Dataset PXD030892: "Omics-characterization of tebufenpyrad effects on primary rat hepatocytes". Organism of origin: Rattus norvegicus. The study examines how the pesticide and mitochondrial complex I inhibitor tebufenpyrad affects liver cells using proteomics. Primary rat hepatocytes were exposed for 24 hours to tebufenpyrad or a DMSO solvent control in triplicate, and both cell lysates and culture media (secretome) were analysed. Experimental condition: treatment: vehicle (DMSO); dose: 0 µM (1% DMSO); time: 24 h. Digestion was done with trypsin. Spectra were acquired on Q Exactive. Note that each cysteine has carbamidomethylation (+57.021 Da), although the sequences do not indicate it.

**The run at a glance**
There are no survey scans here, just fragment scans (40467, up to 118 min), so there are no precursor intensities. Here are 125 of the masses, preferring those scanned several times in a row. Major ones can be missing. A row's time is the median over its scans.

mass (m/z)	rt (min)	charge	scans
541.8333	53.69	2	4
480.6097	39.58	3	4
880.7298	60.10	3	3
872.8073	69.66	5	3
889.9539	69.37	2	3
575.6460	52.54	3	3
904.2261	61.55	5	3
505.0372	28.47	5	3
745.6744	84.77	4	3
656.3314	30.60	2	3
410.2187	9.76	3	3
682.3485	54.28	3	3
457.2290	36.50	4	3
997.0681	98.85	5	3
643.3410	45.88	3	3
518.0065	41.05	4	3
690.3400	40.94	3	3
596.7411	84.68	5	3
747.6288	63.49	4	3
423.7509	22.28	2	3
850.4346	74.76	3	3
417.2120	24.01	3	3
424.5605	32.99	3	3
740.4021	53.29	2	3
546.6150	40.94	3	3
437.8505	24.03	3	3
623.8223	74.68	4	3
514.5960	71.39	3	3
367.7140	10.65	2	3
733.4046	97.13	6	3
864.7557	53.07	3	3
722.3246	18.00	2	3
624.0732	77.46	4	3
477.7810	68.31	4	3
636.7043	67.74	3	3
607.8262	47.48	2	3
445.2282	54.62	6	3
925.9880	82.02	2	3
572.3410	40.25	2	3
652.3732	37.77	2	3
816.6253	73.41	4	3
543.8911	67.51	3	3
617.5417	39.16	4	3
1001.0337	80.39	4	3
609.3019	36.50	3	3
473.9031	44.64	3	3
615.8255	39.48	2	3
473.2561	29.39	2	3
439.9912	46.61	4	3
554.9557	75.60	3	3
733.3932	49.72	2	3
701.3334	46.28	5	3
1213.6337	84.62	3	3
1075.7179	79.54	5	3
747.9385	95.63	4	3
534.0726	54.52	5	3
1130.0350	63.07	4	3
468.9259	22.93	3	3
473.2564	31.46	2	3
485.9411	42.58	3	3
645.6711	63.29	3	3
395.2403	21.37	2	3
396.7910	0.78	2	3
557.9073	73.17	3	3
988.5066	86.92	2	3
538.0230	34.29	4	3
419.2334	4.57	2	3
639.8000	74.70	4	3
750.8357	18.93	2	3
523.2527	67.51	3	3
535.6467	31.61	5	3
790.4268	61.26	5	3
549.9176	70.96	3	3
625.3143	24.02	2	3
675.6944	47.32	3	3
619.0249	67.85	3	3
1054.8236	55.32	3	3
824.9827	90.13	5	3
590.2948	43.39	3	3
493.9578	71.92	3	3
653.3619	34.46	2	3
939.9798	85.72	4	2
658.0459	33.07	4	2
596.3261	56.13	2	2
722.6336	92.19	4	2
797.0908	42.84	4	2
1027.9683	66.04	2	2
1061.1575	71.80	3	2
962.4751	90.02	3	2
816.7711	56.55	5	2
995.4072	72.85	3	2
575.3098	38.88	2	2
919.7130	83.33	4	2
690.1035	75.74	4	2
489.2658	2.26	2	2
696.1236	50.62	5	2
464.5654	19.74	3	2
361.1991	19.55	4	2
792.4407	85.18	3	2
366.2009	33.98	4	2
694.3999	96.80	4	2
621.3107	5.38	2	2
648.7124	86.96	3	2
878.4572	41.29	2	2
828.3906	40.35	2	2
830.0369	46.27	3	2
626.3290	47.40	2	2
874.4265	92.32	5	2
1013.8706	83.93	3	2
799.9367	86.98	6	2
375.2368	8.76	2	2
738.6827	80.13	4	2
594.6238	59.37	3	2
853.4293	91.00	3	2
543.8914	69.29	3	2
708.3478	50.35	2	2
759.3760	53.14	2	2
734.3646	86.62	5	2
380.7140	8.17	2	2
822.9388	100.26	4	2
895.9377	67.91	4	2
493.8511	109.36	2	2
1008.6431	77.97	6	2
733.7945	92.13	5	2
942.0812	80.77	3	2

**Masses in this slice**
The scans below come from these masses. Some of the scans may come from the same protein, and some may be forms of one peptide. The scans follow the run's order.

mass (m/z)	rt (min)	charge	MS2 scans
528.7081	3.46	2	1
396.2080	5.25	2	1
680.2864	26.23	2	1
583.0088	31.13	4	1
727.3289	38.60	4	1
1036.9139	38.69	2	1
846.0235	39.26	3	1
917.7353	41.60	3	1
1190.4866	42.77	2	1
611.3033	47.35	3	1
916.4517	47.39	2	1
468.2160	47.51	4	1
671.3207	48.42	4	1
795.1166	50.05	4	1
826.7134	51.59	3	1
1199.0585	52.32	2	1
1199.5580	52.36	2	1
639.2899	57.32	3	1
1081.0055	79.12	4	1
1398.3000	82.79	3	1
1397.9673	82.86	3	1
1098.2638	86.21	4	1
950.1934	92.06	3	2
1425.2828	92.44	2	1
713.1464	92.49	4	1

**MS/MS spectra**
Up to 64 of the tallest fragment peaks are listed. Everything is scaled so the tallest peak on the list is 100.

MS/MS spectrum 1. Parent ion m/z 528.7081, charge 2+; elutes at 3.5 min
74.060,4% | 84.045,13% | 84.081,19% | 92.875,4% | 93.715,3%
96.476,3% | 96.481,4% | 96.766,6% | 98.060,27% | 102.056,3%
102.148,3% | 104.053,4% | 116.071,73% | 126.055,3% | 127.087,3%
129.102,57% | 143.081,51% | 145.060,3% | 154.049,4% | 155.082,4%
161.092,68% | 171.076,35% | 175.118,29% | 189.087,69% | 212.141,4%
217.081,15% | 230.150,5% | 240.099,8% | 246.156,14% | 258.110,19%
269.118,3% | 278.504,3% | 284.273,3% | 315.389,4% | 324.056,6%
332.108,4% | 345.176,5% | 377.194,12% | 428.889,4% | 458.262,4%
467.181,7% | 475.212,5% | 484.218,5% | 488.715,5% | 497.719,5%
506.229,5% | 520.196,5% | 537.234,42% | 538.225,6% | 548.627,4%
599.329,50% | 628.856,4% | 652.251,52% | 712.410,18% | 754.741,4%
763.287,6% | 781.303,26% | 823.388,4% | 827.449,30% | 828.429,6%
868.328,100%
Ion assignments:
mz,ion
74.060,Imm-T
84.045,Imm-E-H2O
102.056,Imm-E
104.053,Imm-M
161.092,a2
171.076,b2-H2O
175.118,y1
189.087,b2
217.081,int SE
246.156,y2
258.110,b3-H2O
269.118,y4^2
332.108,int SED
377.194,y3
520.196,b5
537.234,y4
652.251,y5
763.287,y6-H2O
781.303,y6
868.328,y7
Likeliest peptide: STSEDCMAR
Reliability: almost certain, 99%
Alternatives: none found

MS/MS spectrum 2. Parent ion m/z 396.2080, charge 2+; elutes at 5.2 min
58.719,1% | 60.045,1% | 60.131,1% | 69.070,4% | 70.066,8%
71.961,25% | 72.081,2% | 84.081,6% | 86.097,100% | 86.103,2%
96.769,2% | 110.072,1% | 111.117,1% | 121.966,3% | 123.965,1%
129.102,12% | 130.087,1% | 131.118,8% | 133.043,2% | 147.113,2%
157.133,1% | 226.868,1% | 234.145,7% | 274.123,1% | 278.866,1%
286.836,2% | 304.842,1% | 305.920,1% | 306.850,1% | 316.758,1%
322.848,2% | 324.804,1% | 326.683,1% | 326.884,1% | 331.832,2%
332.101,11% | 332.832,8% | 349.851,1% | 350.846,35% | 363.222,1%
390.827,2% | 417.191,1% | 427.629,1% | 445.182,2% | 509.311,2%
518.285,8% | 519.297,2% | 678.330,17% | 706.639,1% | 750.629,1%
Ion assignments:
mz,ion
60.045,Imm-S
84.081,Imm-K-NH3
86.097,Imm-L/I
129.102,y1-H2O
130.087,y1-NH3
133.043,Imm-C(cam)
147.113,y1
234.145,y2
274.123,b2
332.101,int CGN
417.191,a4
445.182,b4
518.285,y5
678.330,y6
Likeliest peptide: ICGNLSK
Reliability: highly likely, 95%
Alternatives: none found

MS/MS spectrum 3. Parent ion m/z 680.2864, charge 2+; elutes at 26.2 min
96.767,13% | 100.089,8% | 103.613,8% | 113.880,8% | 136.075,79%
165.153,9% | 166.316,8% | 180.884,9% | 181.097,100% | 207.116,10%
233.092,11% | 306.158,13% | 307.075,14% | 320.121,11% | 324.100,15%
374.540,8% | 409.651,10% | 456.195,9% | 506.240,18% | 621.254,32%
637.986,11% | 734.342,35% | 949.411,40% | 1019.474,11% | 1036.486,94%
Ion assignments:
mz,ion
136.075,Imm-Y
306.158,y2
324.100,b2
506.240,y4
621.254,y5
734.342,y6
1036.486,y9
Likeliest peptide: YCSSQIDAEMR
Reliability: almost certain, 99%
Alternatives: none found

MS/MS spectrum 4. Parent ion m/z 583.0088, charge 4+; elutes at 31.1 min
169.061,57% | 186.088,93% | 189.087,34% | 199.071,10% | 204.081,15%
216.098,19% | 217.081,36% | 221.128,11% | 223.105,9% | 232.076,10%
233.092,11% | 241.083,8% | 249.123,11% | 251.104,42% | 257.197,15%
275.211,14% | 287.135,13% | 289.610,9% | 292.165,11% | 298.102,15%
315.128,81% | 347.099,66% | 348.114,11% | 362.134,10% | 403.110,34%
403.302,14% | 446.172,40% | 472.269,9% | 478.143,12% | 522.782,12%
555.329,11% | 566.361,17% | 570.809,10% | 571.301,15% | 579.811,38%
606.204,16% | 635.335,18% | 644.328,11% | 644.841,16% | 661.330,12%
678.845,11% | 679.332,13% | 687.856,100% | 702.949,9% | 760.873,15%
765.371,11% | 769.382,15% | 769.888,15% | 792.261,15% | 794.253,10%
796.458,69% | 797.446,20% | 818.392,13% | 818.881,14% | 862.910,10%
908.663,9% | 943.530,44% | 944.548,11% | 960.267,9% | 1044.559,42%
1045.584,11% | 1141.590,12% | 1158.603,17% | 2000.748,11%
Ion assignments:
mz,ion
169.061,b2-NH3
186.088,b2
189.087,int SE-CO
199.071,int SE-H2O
204.081,int CA-CO
216.098,int NT
217.081,int SE
221.128,int TF-CO
232.076,int CA
233.092,int YS-H2O
249.123,int TF
251.104,int YS
257.197,y2-H2O
275.211,y2
287.135,a3
292.165,int YK
298.102,b3-NH3
315.128,b3
347.099,int CAD
403.302,y3
446.172,b4
472.269,y7^2
478.143,int MCAD
522.782,y8^2
566.361,y4
570.809,y9-H2O^2
571.301,y9-NH3^2
579.811,y9^2
606.204,b5
635.335,y10-H2O^2
644.328,y10^2
678.845,y11-H2O^2
679.332,y11-NH3^2
687.856,y11^2
760.873,y12-NH3^2
769.382,y12^2
769.888,y12^2 isotope
792.261,b7
796.458,y6
818.392,y13-NH3^2
943.530,y7
1044.559,y8
1141.590,y9-NH3
1158.603,y9
Likeliest peptide: GQEMCADYSENTFTEYKKK
Reliability: almost certain, 99%
Alternatives: none found

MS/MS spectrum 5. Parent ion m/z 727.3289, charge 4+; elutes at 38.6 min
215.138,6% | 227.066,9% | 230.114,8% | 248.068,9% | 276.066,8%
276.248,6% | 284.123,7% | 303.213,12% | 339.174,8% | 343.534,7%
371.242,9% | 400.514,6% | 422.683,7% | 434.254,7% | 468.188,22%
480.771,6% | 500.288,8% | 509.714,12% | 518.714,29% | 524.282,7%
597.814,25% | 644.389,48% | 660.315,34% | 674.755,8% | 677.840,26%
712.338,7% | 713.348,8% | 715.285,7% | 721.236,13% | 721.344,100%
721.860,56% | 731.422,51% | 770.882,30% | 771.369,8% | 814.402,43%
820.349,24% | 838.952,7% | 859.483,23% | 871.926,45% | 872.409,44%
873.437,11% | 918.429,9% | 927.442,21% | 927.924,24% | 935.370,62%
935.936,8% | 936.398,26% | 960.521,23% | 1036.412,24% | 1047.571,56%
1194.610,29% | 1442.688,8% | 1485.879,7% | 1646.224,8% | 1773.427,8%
Ion assignments:
mz,ion
215.138,b2
230.114,int TQ
248.068,int SC
276.066,int CD
303.213,y2
371.242,b3
434.254,y3
468.188,b7^2
480.771,y8^2
500.288,b4
509.714,b8-H2O^2
518.714,b8^2
524.282,y9^2
597.814,y10^2
644.389,y5
660.315,b5
674.755,b11-H2O^2
677.840,y11^2
712.338,y12-H2O^2
721.344,y12^2
731.422,y6
770.882,y13^2
814.402,y14^2
820.349,b6
859.483,y7
871.926,y15^2
927.442,y16-NH3^2
935.370,b7
935.936,y16^2
960.521,y8
1036.412,b8
1047.571,y9
1194.610,y10
Likeliest peptide: TLRECCDTQDSVSCFSTQSPLMKR
Reliability: almost certain, 99%
Alternatives: none found

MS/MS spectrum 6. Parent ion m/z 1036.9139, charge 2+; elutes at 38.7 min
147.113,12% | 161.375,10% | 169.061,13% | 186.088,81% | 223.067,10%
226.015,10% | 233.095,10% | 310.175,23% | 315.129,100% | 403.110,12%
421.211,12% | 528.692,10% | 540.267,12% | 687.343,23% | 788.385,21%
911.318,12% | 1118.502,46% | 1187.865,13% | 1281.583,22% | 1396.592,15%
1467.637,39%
Against scan 4, this peptide measures about 256.19 Da lighter. Recurring here: that scan's b2 and b3. Shifted by that mass: that scan's y3 to 147.113 (y1 here), y4 to 310.175 (y2 here), y6 to 540.267 (y4 here), y8 to 788.385 (y6 here).
Ion assignments:
mz,ion
147.113,y1
169.061,b2-NH3
186.088,b2
310.175,y2
315.129,b3
421.211,y3-H2O
540.267,y4
788.385,y6
1118.502,y9
1396.592,y11
1467.637,y12
Likeliest peptide: GQEMCADYSENTFTEYK
Reliability: almost certain, 99%
Alternatives: none found

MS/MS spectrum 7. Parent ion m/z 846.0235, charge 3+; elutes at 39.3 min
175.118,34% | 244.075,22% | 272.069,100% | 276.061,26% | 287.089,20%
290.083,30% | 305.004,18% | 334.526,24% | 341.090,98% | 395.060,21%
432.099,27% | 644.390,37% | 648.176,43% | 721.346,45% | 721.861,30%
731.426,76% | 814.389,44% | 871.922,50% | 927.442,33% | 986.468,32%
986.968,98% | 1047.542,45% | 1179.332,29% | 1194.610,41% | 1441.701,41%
Against scan 5, this peptide measures about 370.24 Da lighter. Shared peaks include that scan's y5, y6, y10, y12^2, y14^2 and y15^2. Moved by the same mass: scan 5's b5 to 290.083 (b2 here).
Ion assignments:
mz,ion
175.118,y1
272.069,b2-H2O
290.083,b2
432.099,b3-H2O
644.390,y5
648.176,b5-H2O
721.346,y12^2
731.426,y6
814.389,y14^2
871.922,y15^2
927.442,y16-NH3^2
986.468,y17^2
1047.542,y9
1194.610,y10
1441.701,y12
Likeliest peptide: ECCDTQDSVSCFSTQSPLMKR
Reliability: almost certain, 99%
Alternatives: none found

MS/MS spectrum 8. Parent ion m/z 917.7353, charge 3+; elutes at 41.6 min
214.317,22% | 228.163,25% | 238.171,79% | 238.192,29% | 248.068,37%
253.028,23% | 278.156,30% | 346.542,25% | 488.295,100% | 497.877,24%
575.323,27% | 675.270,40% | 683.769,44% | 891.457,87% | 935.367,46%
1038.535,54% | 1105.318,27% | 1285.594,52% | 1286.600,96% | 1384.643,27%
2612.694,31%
Ion assignments:
mz,ion
278.156,y2
488.295,y4
575.323,y5
675.270,b11-NH3^2
683.769,b11^2
891.457,y8
935.367,b7
1038.535,y9
1285.594,y11
1286.600,y11 isotope
1384.643,y12
Likeliest peptide: TLRECCDTQDSVSCFSTQSPLMK at M+1
Reliability: highly likely, 90%
Alternatives: none found

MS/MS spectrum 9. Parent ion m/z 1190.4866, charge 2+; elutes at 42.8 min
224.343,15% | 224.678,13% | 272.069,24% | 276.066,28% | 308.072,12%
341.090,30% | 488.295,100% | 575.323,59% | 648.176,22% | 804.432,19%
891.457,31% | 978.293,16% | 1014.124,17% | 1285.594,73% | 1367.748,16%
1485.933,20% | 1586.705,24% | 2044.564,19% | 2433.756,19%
Relative to scan 7, the neutral mass is about 156.09 Da lighter. Moved by the same mass: that scan's y5 to 488.295 (y4 here), y6 to 575.323 (y5 here), y9 to 891.457 (y8 here), y12 to 1285.594 (y11 here).
Ion assignments:
mz,ion
272.069,b2-H2O
276.066,int CD
488.295,y4
575.323,y5
648.176,b5-H2O
804.432,y7
891.457,y8
978.293,b8-H2O
1285.594,y11
1586.705,y14
Likeliest peptide: ECCDTQDSVSCFSTQSPLMK
Reliability: highly likely, 90%
Alternatives: none found

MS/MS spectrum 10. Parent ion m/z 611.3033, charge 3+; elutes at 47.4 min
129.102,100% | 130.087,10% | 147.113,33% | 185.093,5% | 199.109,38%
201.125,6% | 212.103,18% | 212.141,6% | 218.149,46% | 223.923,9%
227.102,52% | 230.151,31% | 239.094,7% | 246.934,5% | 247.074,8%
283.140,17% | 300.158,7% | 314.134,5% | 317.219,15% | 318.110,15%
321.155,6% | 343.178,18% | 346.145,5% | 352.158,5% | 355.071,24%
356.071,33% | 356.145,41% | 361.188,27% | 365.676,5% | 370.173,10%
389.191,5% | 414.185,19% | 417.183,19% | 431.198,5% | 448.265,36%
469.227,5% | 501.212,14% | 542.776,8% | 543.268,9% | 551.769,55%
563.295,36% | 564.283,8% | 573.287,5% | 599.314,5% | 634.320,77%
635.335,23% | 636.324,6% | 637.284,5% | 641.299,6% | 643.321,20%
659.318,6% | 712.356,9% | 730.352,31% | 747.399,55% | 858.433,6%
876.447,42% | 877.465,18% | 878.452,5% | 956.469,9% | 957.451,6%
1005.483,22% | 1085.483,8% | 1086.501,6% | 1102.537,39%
Ion assignments:
mz,ion
129.102,y1-H2O
130.087,y1-NH3
147.113,y1
185.093,int SP
199.109,int PE-CO
201.125,y2-NH3
212.103,int PN
212.141,b2-H2O
218.149,y2
227.102,int PE
230.151,b2
247.074,int DM
283.140,int PNA
314.134,int SPE
317.219,y3
318.110,int ADM
343.178,b3-H2O
356.145,int PEE
361.188,b3
365.676,b7^2
370.173,int PNAS
431.198,int LADM
448.265,y4
469.227,int PEEL
542.776,y10-H2O^2
543.268,y10-NH3^2
551.769,y10^2
563.295,y5
634.320,y6
643.321,b6
712.356,b7-H2O
730.352,b7
747.399,y7
858.433,y8-H2O
876.447,y8
956.469,b9
1005.483,y9
1085.483,b10
1102.537,y10
Likeliest peptide: TKMPNASPEELADMVAK
Reliability: almost certain, 99%
Alternatives: none found

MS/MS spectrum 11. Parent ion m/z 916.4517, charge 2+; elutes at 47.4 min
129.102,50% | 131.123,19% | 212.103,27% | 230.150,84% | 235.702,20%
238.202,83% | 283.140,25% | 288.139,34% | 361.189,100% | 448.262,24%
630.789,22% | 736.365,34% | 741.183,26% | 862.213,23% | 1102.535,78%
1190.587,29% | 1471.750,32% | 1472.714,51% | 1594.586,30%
Same neutral mass as scan 10, at another charge and at about the same time. Shared peaks include that scan's b2, b3, y4 and y10.
Ion assignments:
mz,ion
129.102,y1-H2O
212.103,int PN
230.150,b2
283.140,int PNA
361.189,b3
448.262,y4
736.365,y14^2
1102.535,y10
Likeliest peptide: TKMPNASPEELADMVAK
Reliability: highly likely, 90%
Alternatives: none found

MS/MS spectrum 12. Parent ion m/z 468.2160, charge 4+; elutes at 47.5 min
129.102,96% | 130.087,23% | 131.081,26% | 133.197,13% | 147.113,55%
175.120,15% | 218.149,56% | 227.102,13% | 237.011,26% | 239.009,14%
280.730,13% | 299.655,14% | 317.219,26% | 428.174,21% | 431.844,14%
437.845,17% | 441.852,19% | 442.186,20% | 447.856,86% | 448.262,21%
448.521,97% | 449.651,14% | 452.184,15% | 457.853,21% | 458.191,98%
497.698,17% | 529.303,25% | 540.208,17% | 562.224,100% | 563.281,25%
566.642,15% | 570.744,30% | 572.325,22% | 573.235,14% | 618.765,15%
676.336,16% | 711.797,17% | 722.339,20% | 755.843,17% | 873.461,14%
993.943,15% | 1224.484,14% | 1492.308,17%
Relative to scan 10, the neutral mass is about 37.95 Da heavier. The peaks in common include scan 10's y1, y2, y3, y4 and y5. Shifted by that mass, divided by the ion's charge: that scan's y10^2 to 570.744.
Ion assignments:
mz,ion
129.102,y1-H2O
130.087,y1-NH3
147.113,y1
218.149,y2
317.219,y3
448.262,y4
497.698,b9^2
562.224,b10^2
563.281,y5
570.744,y10^2
618.765,b11^2
711.797,b13^2
Likeliest peptide: TKMPNASPEELADMVAK with a calcium ion in place of two protons (+37.947 Da); the site is not settled
Reliability: highly likely, 90%
Alternatives: none found

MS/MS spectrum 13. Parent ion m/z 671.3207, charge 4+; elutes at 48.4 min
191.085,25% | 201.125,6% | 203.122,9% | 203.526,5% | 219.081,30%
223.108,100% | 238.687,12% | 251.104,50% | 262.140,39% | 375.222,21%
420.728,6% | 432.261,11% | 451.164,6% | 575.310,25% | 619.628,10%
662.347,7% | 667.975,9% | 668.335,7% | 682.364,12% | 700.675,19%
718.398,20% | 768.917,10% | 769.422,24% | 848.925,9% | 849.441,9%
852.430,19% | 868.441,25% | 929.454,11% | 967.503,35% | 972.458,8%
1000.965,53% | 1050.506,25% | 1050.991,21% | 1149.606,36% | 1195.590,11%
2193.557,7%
Ion assignments:
mz,ion
191.085,int SM-CO
201.125,int LS
219.081,int SM
223.108,a2
251.104,b2
432.261,y3
575.310,y9^2
619.628,y15^3
700.675,y18^3
718.398,y12^2
768.917,y13^2
769.422,y13^2 isotope
848.925,y14^2
852.430,y6
972.458,y16^2
1000.965,y17^2
1050.506,y18^2
1149.606,y9
Likeliest peptide: SYLSMVGSCCTSAKPTVCFLKER at M+1
Reliability: almost certain, 99%
Alternatives: none found

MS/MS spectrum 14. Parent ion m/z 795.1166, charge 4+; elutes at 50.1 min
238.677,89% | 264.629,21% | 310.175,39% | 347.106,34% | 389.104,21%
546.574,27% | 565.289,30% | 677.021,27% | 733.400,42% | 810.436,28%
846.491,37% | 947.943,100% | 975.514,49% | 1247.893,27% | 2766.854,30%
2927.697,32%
Ion assignments:
mz,ion
310.175,y2
733.400,b6
846.491,b7
947.943,b16^2
975.514,b8
Likeliest peptide: RQLTSFIEKGQEMCADYSENTFTEYK at M+2
Reliability: about even, 60%
Alternatives: another sequence or form, about even, 40%

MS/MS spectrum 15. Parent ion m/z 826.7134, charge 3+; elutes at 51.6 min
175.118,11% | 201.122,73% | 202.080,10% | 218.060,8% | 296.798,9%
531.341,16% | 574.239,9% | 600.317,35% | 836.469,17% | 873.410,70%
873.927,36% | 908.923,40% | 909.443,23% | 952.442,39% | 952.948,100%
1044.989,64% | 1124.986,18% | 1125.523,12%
Ion assignments:
mz,ion
175.118,y1
201.122,a2
218.060,int CG
531.341,y4
574.239,b5
600.317,y9^2
873.410,y14^2
908.923,y15^2
952.442,y16^2
952.948,y16^2 isotope
1044.989,y18^2
1124.986,y19^2
Likeliest peptide: DLCGQSATQAMDQYTFELSRR at M+1
Reliability: highly likely, 90%
Alternatives: none found

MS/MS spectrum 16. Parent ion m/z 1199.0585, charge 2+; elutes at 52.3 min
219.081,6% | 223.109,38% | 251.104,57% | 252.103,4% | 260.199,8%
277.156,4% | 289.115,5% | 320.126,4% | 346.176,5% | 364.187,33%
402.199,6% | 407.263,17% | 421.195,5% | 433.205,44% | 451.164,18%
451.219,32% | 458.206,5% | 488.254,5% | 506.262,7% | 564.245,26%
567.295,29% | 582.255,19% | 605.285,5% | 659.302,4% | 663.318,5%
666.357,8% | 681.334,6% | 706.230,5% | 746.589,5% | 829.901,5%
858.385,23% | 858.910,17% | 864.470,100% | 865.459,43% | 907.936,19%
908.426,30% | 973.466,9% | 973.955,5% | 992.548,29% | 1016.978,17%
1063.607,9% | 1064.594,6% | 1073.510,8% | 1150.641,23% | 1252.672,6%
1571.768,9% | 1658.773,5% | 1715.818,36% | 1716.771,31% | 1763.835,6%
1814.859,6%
Ion assignments:
mz,ion
219.081,int SM
223.109,a2
251.104,b2
260.199,y2
277.156,int YL
346.176,b3-H2O
364.187,b3
407.263,y3
421.195,int CFL
433.205,b4-H2O
451.219,b4
458.206,int PTVC
564.245,b5-H2O
567.295,y4
582.255,b5
663.318,b6-H2O
666.357,y5
681.334,b6
829.901,y14^2
858.385,y15^2
864.470,y7
907.936,y16^2
973.466,y17^2
992.548,y8
1016.978,y18^2
1063.607,y9
1073.510,y19^2
1150.641,y10
1571.768,y13
1658.773,y14
1715.818,y15
1814.859,y16
Likeliest peptide: SYLSMVGSCCTSAKPTVCFLK at M+1
Reliability: almost certain, 99%
Alternatives: none found

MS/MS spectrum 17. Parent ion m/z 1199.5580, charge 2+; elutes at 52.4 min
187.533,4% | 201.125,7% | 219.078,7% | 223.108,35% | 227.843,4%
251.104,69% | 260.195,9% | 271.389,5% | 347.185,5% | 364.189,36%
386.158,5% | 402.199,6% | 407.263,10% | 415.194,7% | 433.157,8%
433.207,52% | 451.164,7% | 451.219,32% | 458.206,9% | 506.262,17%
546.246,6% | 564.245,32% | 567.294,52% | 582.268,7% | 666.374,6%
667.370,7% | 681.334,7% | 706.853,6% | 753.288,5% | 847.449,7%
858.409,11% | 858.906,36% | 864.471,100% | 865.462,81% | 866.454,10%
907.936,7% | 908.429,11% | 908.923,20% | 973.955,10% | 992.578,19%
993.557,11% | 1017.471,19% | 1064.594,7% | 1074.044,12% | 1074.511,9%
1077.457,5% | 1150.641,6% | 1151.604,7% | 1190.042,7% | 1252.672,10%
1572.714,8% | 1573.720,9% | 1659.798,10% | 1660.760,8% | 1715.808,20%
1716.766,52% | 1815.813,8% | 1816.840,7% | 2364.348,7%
Ion assignments:
mz,ion
201.125,int LS
223.108,a2
251.104,b2
260.195,y2
364.189,b3
407.263,y3
433.207,b4-H2O
451.219,b4
458.206,int PTVC
564.245,b5-H2O
567.294,y4
582.268,b5
666.374,y5
681.334,b6
847.449,y7-NH3
858.409,y15^2
858.906,y15^2 isotope
864.471,y7
907.936,y16^2
992.578,y8
1150.641,y10
1190.042,precursor-NH3^2
1715.808,y15
Likeliest peptide: SYLSMVGSCCTSAKPTVCFLK at M+2
Reliability: almost certain, 99%
Alternatives: none found

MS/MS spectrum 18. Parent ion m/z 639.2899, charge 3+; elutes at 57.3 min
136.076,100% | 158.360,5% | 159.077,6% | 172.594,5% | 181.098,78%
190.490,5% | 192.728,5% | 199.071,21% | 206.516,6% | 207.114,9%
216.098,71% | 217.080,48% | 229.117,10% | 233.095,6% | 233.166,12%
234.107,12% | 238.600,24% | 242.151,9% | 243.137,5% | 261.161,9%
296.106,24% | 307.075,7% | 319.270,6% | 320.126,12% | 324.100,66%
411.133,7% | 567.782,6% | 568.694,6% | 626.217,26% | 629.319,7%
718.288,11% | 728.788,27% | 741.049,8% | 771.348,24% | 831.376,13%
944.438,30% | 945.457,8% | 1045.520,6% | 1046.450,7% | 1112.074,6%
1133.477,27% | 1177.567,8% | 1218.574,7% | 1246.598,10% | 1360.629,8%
Ion assignments:
mz,ion
136.076,Imm-Y
216.098,y2-H2O
217.080,y2-NH3
229.117,int ID
234.107,y2
296.106,a2
324.100,b2
411.133,b3
626.217,b5
728.788,b12^2
1177.567,y10
Likeliest peptide: YCSSQIDAEMRDILQS
Reliability: highly likely, 90%
Alternatives: none found

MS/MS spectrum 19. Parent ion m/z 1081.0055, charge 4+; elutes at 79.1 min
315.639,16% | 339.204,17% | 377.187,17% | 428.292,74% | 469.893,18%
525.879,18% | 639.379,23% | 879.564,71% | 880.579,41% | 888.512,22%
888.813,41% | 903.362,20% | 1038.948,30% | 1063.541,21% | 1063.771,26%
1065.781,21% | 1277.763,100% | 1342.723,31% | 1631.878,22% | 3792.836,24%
Ion assignments:
mz,ion
339.204,int PLQ
428.292,y4
639.379,y12^2
879.564,y8
1277.763,y12
Likeliest peptide: KNSKFEECCYETTPMGIFMCSYFMPTAEPLQLPAIK at M+2
Reliability: about even, 45%
Alternatives: KN(+0.98)SKFEECCYETTPMGIFMCSYFMPTAEPLQLPAIK at M+1, less likely, 15%; another sequence or form, about even, 40%
Either deamidation, or the instrument picked a heavier isotope.

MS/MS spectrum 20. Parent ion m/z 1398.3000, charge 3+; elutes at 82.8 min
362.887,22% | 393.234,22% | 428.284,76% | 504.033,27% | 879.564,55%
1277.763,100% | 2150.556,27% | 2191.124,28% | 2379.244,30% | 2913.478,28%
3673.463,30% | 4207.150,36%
Ion assignments:
mz,ion
428.284,y4
879.564,y8
1277.763,y12
Likeliest peptide: NSKFEECCYETTPMGIFMCSYFMPTAEPLQLPAIK at M+2
Reliability: about even, 60%
Alternatives: another sequence or form, about even, 40%

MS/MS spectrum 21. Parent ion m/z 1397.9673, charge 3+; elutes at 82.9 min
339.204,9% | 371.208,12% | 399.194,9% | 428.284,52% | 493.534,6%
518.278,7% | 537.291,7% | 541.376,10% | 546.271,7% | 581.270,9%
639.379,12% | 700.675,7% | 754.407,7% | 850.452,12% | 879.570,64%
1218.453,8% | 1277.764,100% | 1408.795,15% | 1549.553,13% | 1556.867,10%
Ion assignments:
mz,ion
339.204,int PLQ
428.284,y4
541.376,y5
639.379,y12^2
879.570,y8
1218.453,b9
1277.764,y12
1408.795,y13
Likeliest peptide: NSKFEECCYETTPMGIFMCSYFMPTAEPLQLPAIK at M+1
Reliability: about even, 60%
Alternatives: another sequence or form, about even, 40%

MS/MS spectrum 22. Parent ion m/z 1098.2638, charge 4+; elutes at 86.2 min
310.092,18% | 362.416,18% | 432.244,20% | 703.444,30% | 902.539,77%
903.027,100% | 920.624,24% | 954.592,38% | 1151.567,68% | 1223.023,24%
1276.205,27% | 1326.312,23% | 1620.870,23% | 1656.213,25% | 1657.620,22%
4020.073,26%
Ion assignments:
mz,ion
432.244,y4
703.444,y13^2
902.539,y17^2
954.592,y9
Likeliest peptide: FEECCYETTPMGIFMCSYFMPTAEPLQLPAIKLPTSK at M+2
Reliability: about even, 60%
Alternatives: another sequence or form, about even, 40%

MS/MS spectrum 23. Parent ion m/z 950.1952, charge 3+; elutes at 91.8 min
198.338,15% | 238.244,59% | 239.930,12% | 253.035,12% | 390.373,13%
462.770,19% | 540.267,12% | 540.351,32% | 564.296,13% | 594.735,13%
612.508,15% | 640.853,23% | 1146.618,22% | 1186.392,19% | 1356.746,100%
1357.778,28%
Ion assignments:
mz,ion
540.351,b5
640.853,b12^2
1146.618,y10
1356.746,y12
Likeliest peptide: LAQKVPTANLEDVLPLAEDLTEILSR
Reliability: about even, 60%
Alternatives: another sequence or form, about even, 40%

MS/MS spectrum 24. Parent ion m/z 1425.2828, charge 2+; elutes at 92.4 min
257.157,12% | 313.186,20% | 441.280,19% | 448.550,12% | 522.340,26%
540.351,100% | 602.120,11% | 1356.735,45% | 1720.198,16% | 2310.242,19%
Ion assignments:
mz,ion
313.186,b3
441.280,b4
522.340,b5-H2O
540.351,b5
1356.735,y12
2310.242,y21
Likeliest peptide: LAQKVPTAN(+0.98)LEDVLPLAEDLTEILSR
Reliability: about even, 50%
Alternatives: LAQKVPTANLEDVLPLAEDLTEILSR at M+1, less likely, 5%; another sequence or form, about even, 45%
Either deamidation, or the instrument picked a heavier isotope.

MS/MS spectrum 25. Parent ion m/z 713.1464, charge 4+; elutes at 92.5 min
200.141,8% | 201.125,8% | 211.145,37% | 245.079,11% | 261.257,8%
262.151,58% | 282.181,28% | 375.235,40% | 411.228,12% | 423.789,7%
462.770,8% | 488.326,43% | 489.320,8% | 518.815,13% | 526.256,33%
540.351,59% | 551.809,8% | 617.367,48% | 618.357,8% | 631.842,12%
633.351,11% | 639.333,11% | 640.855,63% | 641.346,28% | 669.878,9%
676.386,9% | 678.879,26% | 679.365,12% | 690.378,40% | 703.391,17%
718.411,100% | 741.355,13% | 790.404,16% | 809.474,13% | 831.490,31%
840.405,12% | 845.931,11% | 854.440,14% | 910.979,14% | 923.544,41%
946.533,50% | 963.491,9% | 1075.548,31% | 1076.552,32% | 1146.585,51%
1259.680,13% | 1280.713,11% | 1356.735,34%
Ion assignments:
mz,ion
201.125,int LS
211.145,int LP
245.079,int ED
262.151,y2
282.181,int PLA
375.235,y3
488.326,y4
518.815,b10^2
540.351,b5
617.367,y5
631.842,b12-H2O^2
639.333,int PLAEDL
640.855,b12^2
669.878,y12-H2O^2
678.879,y12^2
690.378,b13^2
718.411,y6
809.474,b8
831.490,y7
923.544,b9
946.533,y8
1075.548,y9
1076.552,y9 isotope
1146.585,y10
1259.680,y11
1356.735,y12
Likeliest peptide: LAQKVPTANLEDVLPLAEDLTEILSR at M+1
Reliability: almost certain, 99%
Alternatives: none found

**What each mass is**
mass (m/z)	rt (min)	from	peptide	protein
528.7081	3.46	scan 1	STSEDCMAR	Gc
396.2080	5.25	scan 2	ICGNLSK	Gc
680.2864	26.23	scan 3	YCSSQIDAEMR	Gc
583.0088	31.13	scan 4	GQEMCADYSENTFTEYKKK	Gc
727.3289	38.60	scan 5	TLRECCDTQDSVSCFSTQSPLMKR	Gc
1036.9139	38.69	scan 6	GQEMCADYSENTFTEYK	Gc
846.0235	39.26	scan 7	ECCDTQDSVSCFSTQSPLMKR	Gc
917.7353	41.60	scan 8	TLRECCDTQDSVSCFSTQSPLMK at M+1	Gc
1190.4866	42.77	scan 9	ECCDTQDSVSCFSTQSPLMK	Gc
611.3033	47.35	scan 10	TKMPNASPEELADMVAK	Gc
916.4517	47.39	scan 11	TKMPNASPEELADMVAK	Gc
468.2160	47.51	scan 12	TKMPNASPEELADMVAK with a calcium ion in place of two protons (+37.947 Da); the site is not settled	Gc
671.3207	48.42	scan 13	SYLSMVGSCCTSAKPTVCFLKER at M+1	Gc
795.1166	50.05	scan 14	RQLTSFIEKGQEMCADYSENTFTEYK at M+2 (uncertain)	Gc, if the peptide is right
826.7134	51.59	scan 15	DLCGQSATQAMDQYTFELSRR at M+1	Gc
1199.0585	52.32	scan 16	SYLSMVGSCCTSAKPTVCFLK at M+1	Gc
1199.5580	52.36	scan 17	SYLSMVGSCCTSAKPTVCFLK at M+2	Gc
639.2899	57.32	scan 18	YCSSQIDAEMRDILQS	Gc
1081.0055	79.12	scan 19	KNSKFEECCYETTPMGIFMCSYFMPTAEPLQLPAIK at M+2 (only a guess)	Gc, if the peptide is right
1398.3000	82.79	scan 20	NSKFEECCYETTPMGIFMCSYFMPTAEPLQLPAIK at M+2 (uncertain)	Gc, if the peptide is right
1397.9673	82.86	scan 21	NSKFEECCYETTPMGIFMCSYFMPTAEPLQLPAIK at M+1 (uncertain)	Gc, if the peptide is right
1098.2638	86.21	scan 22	FEECCYETTPMGIFMCSYFMPTAEPLQLPAIKLPTSK at M+2 (uncertain)	Gc, if the peptide is right
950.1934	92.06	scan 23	LAQKVPTANLEDVLPLAEDLTEILSR (uncertain)	Gc, if the peptide is right
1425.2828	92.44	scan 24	LAQKVPTAN(+0.98)LEDVLPLAEDLTEILSR (uncertain)	Gc, if the peptide is right
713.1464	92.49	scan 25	LAQKVPTANLEDVLPLAEDLTEILSR at M+1	Gc

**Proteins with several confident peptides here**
- Scans 1, 2, 3, 4, 5, 6, 7, 8, 9, 10, 11, 12, 13, 15, 16, 17, 18 and 25: 15 peptides of Vitamin D-binding protein (Gc, P04276). These scans cover residues 181-203, 239-264, 268-276, 285-291, 333-353, 371-394, 403-421, 428-444 and 461-476 of its 476 residues. Scans 14, 19, 20, 21, 22, 23 and 24 may belong here too.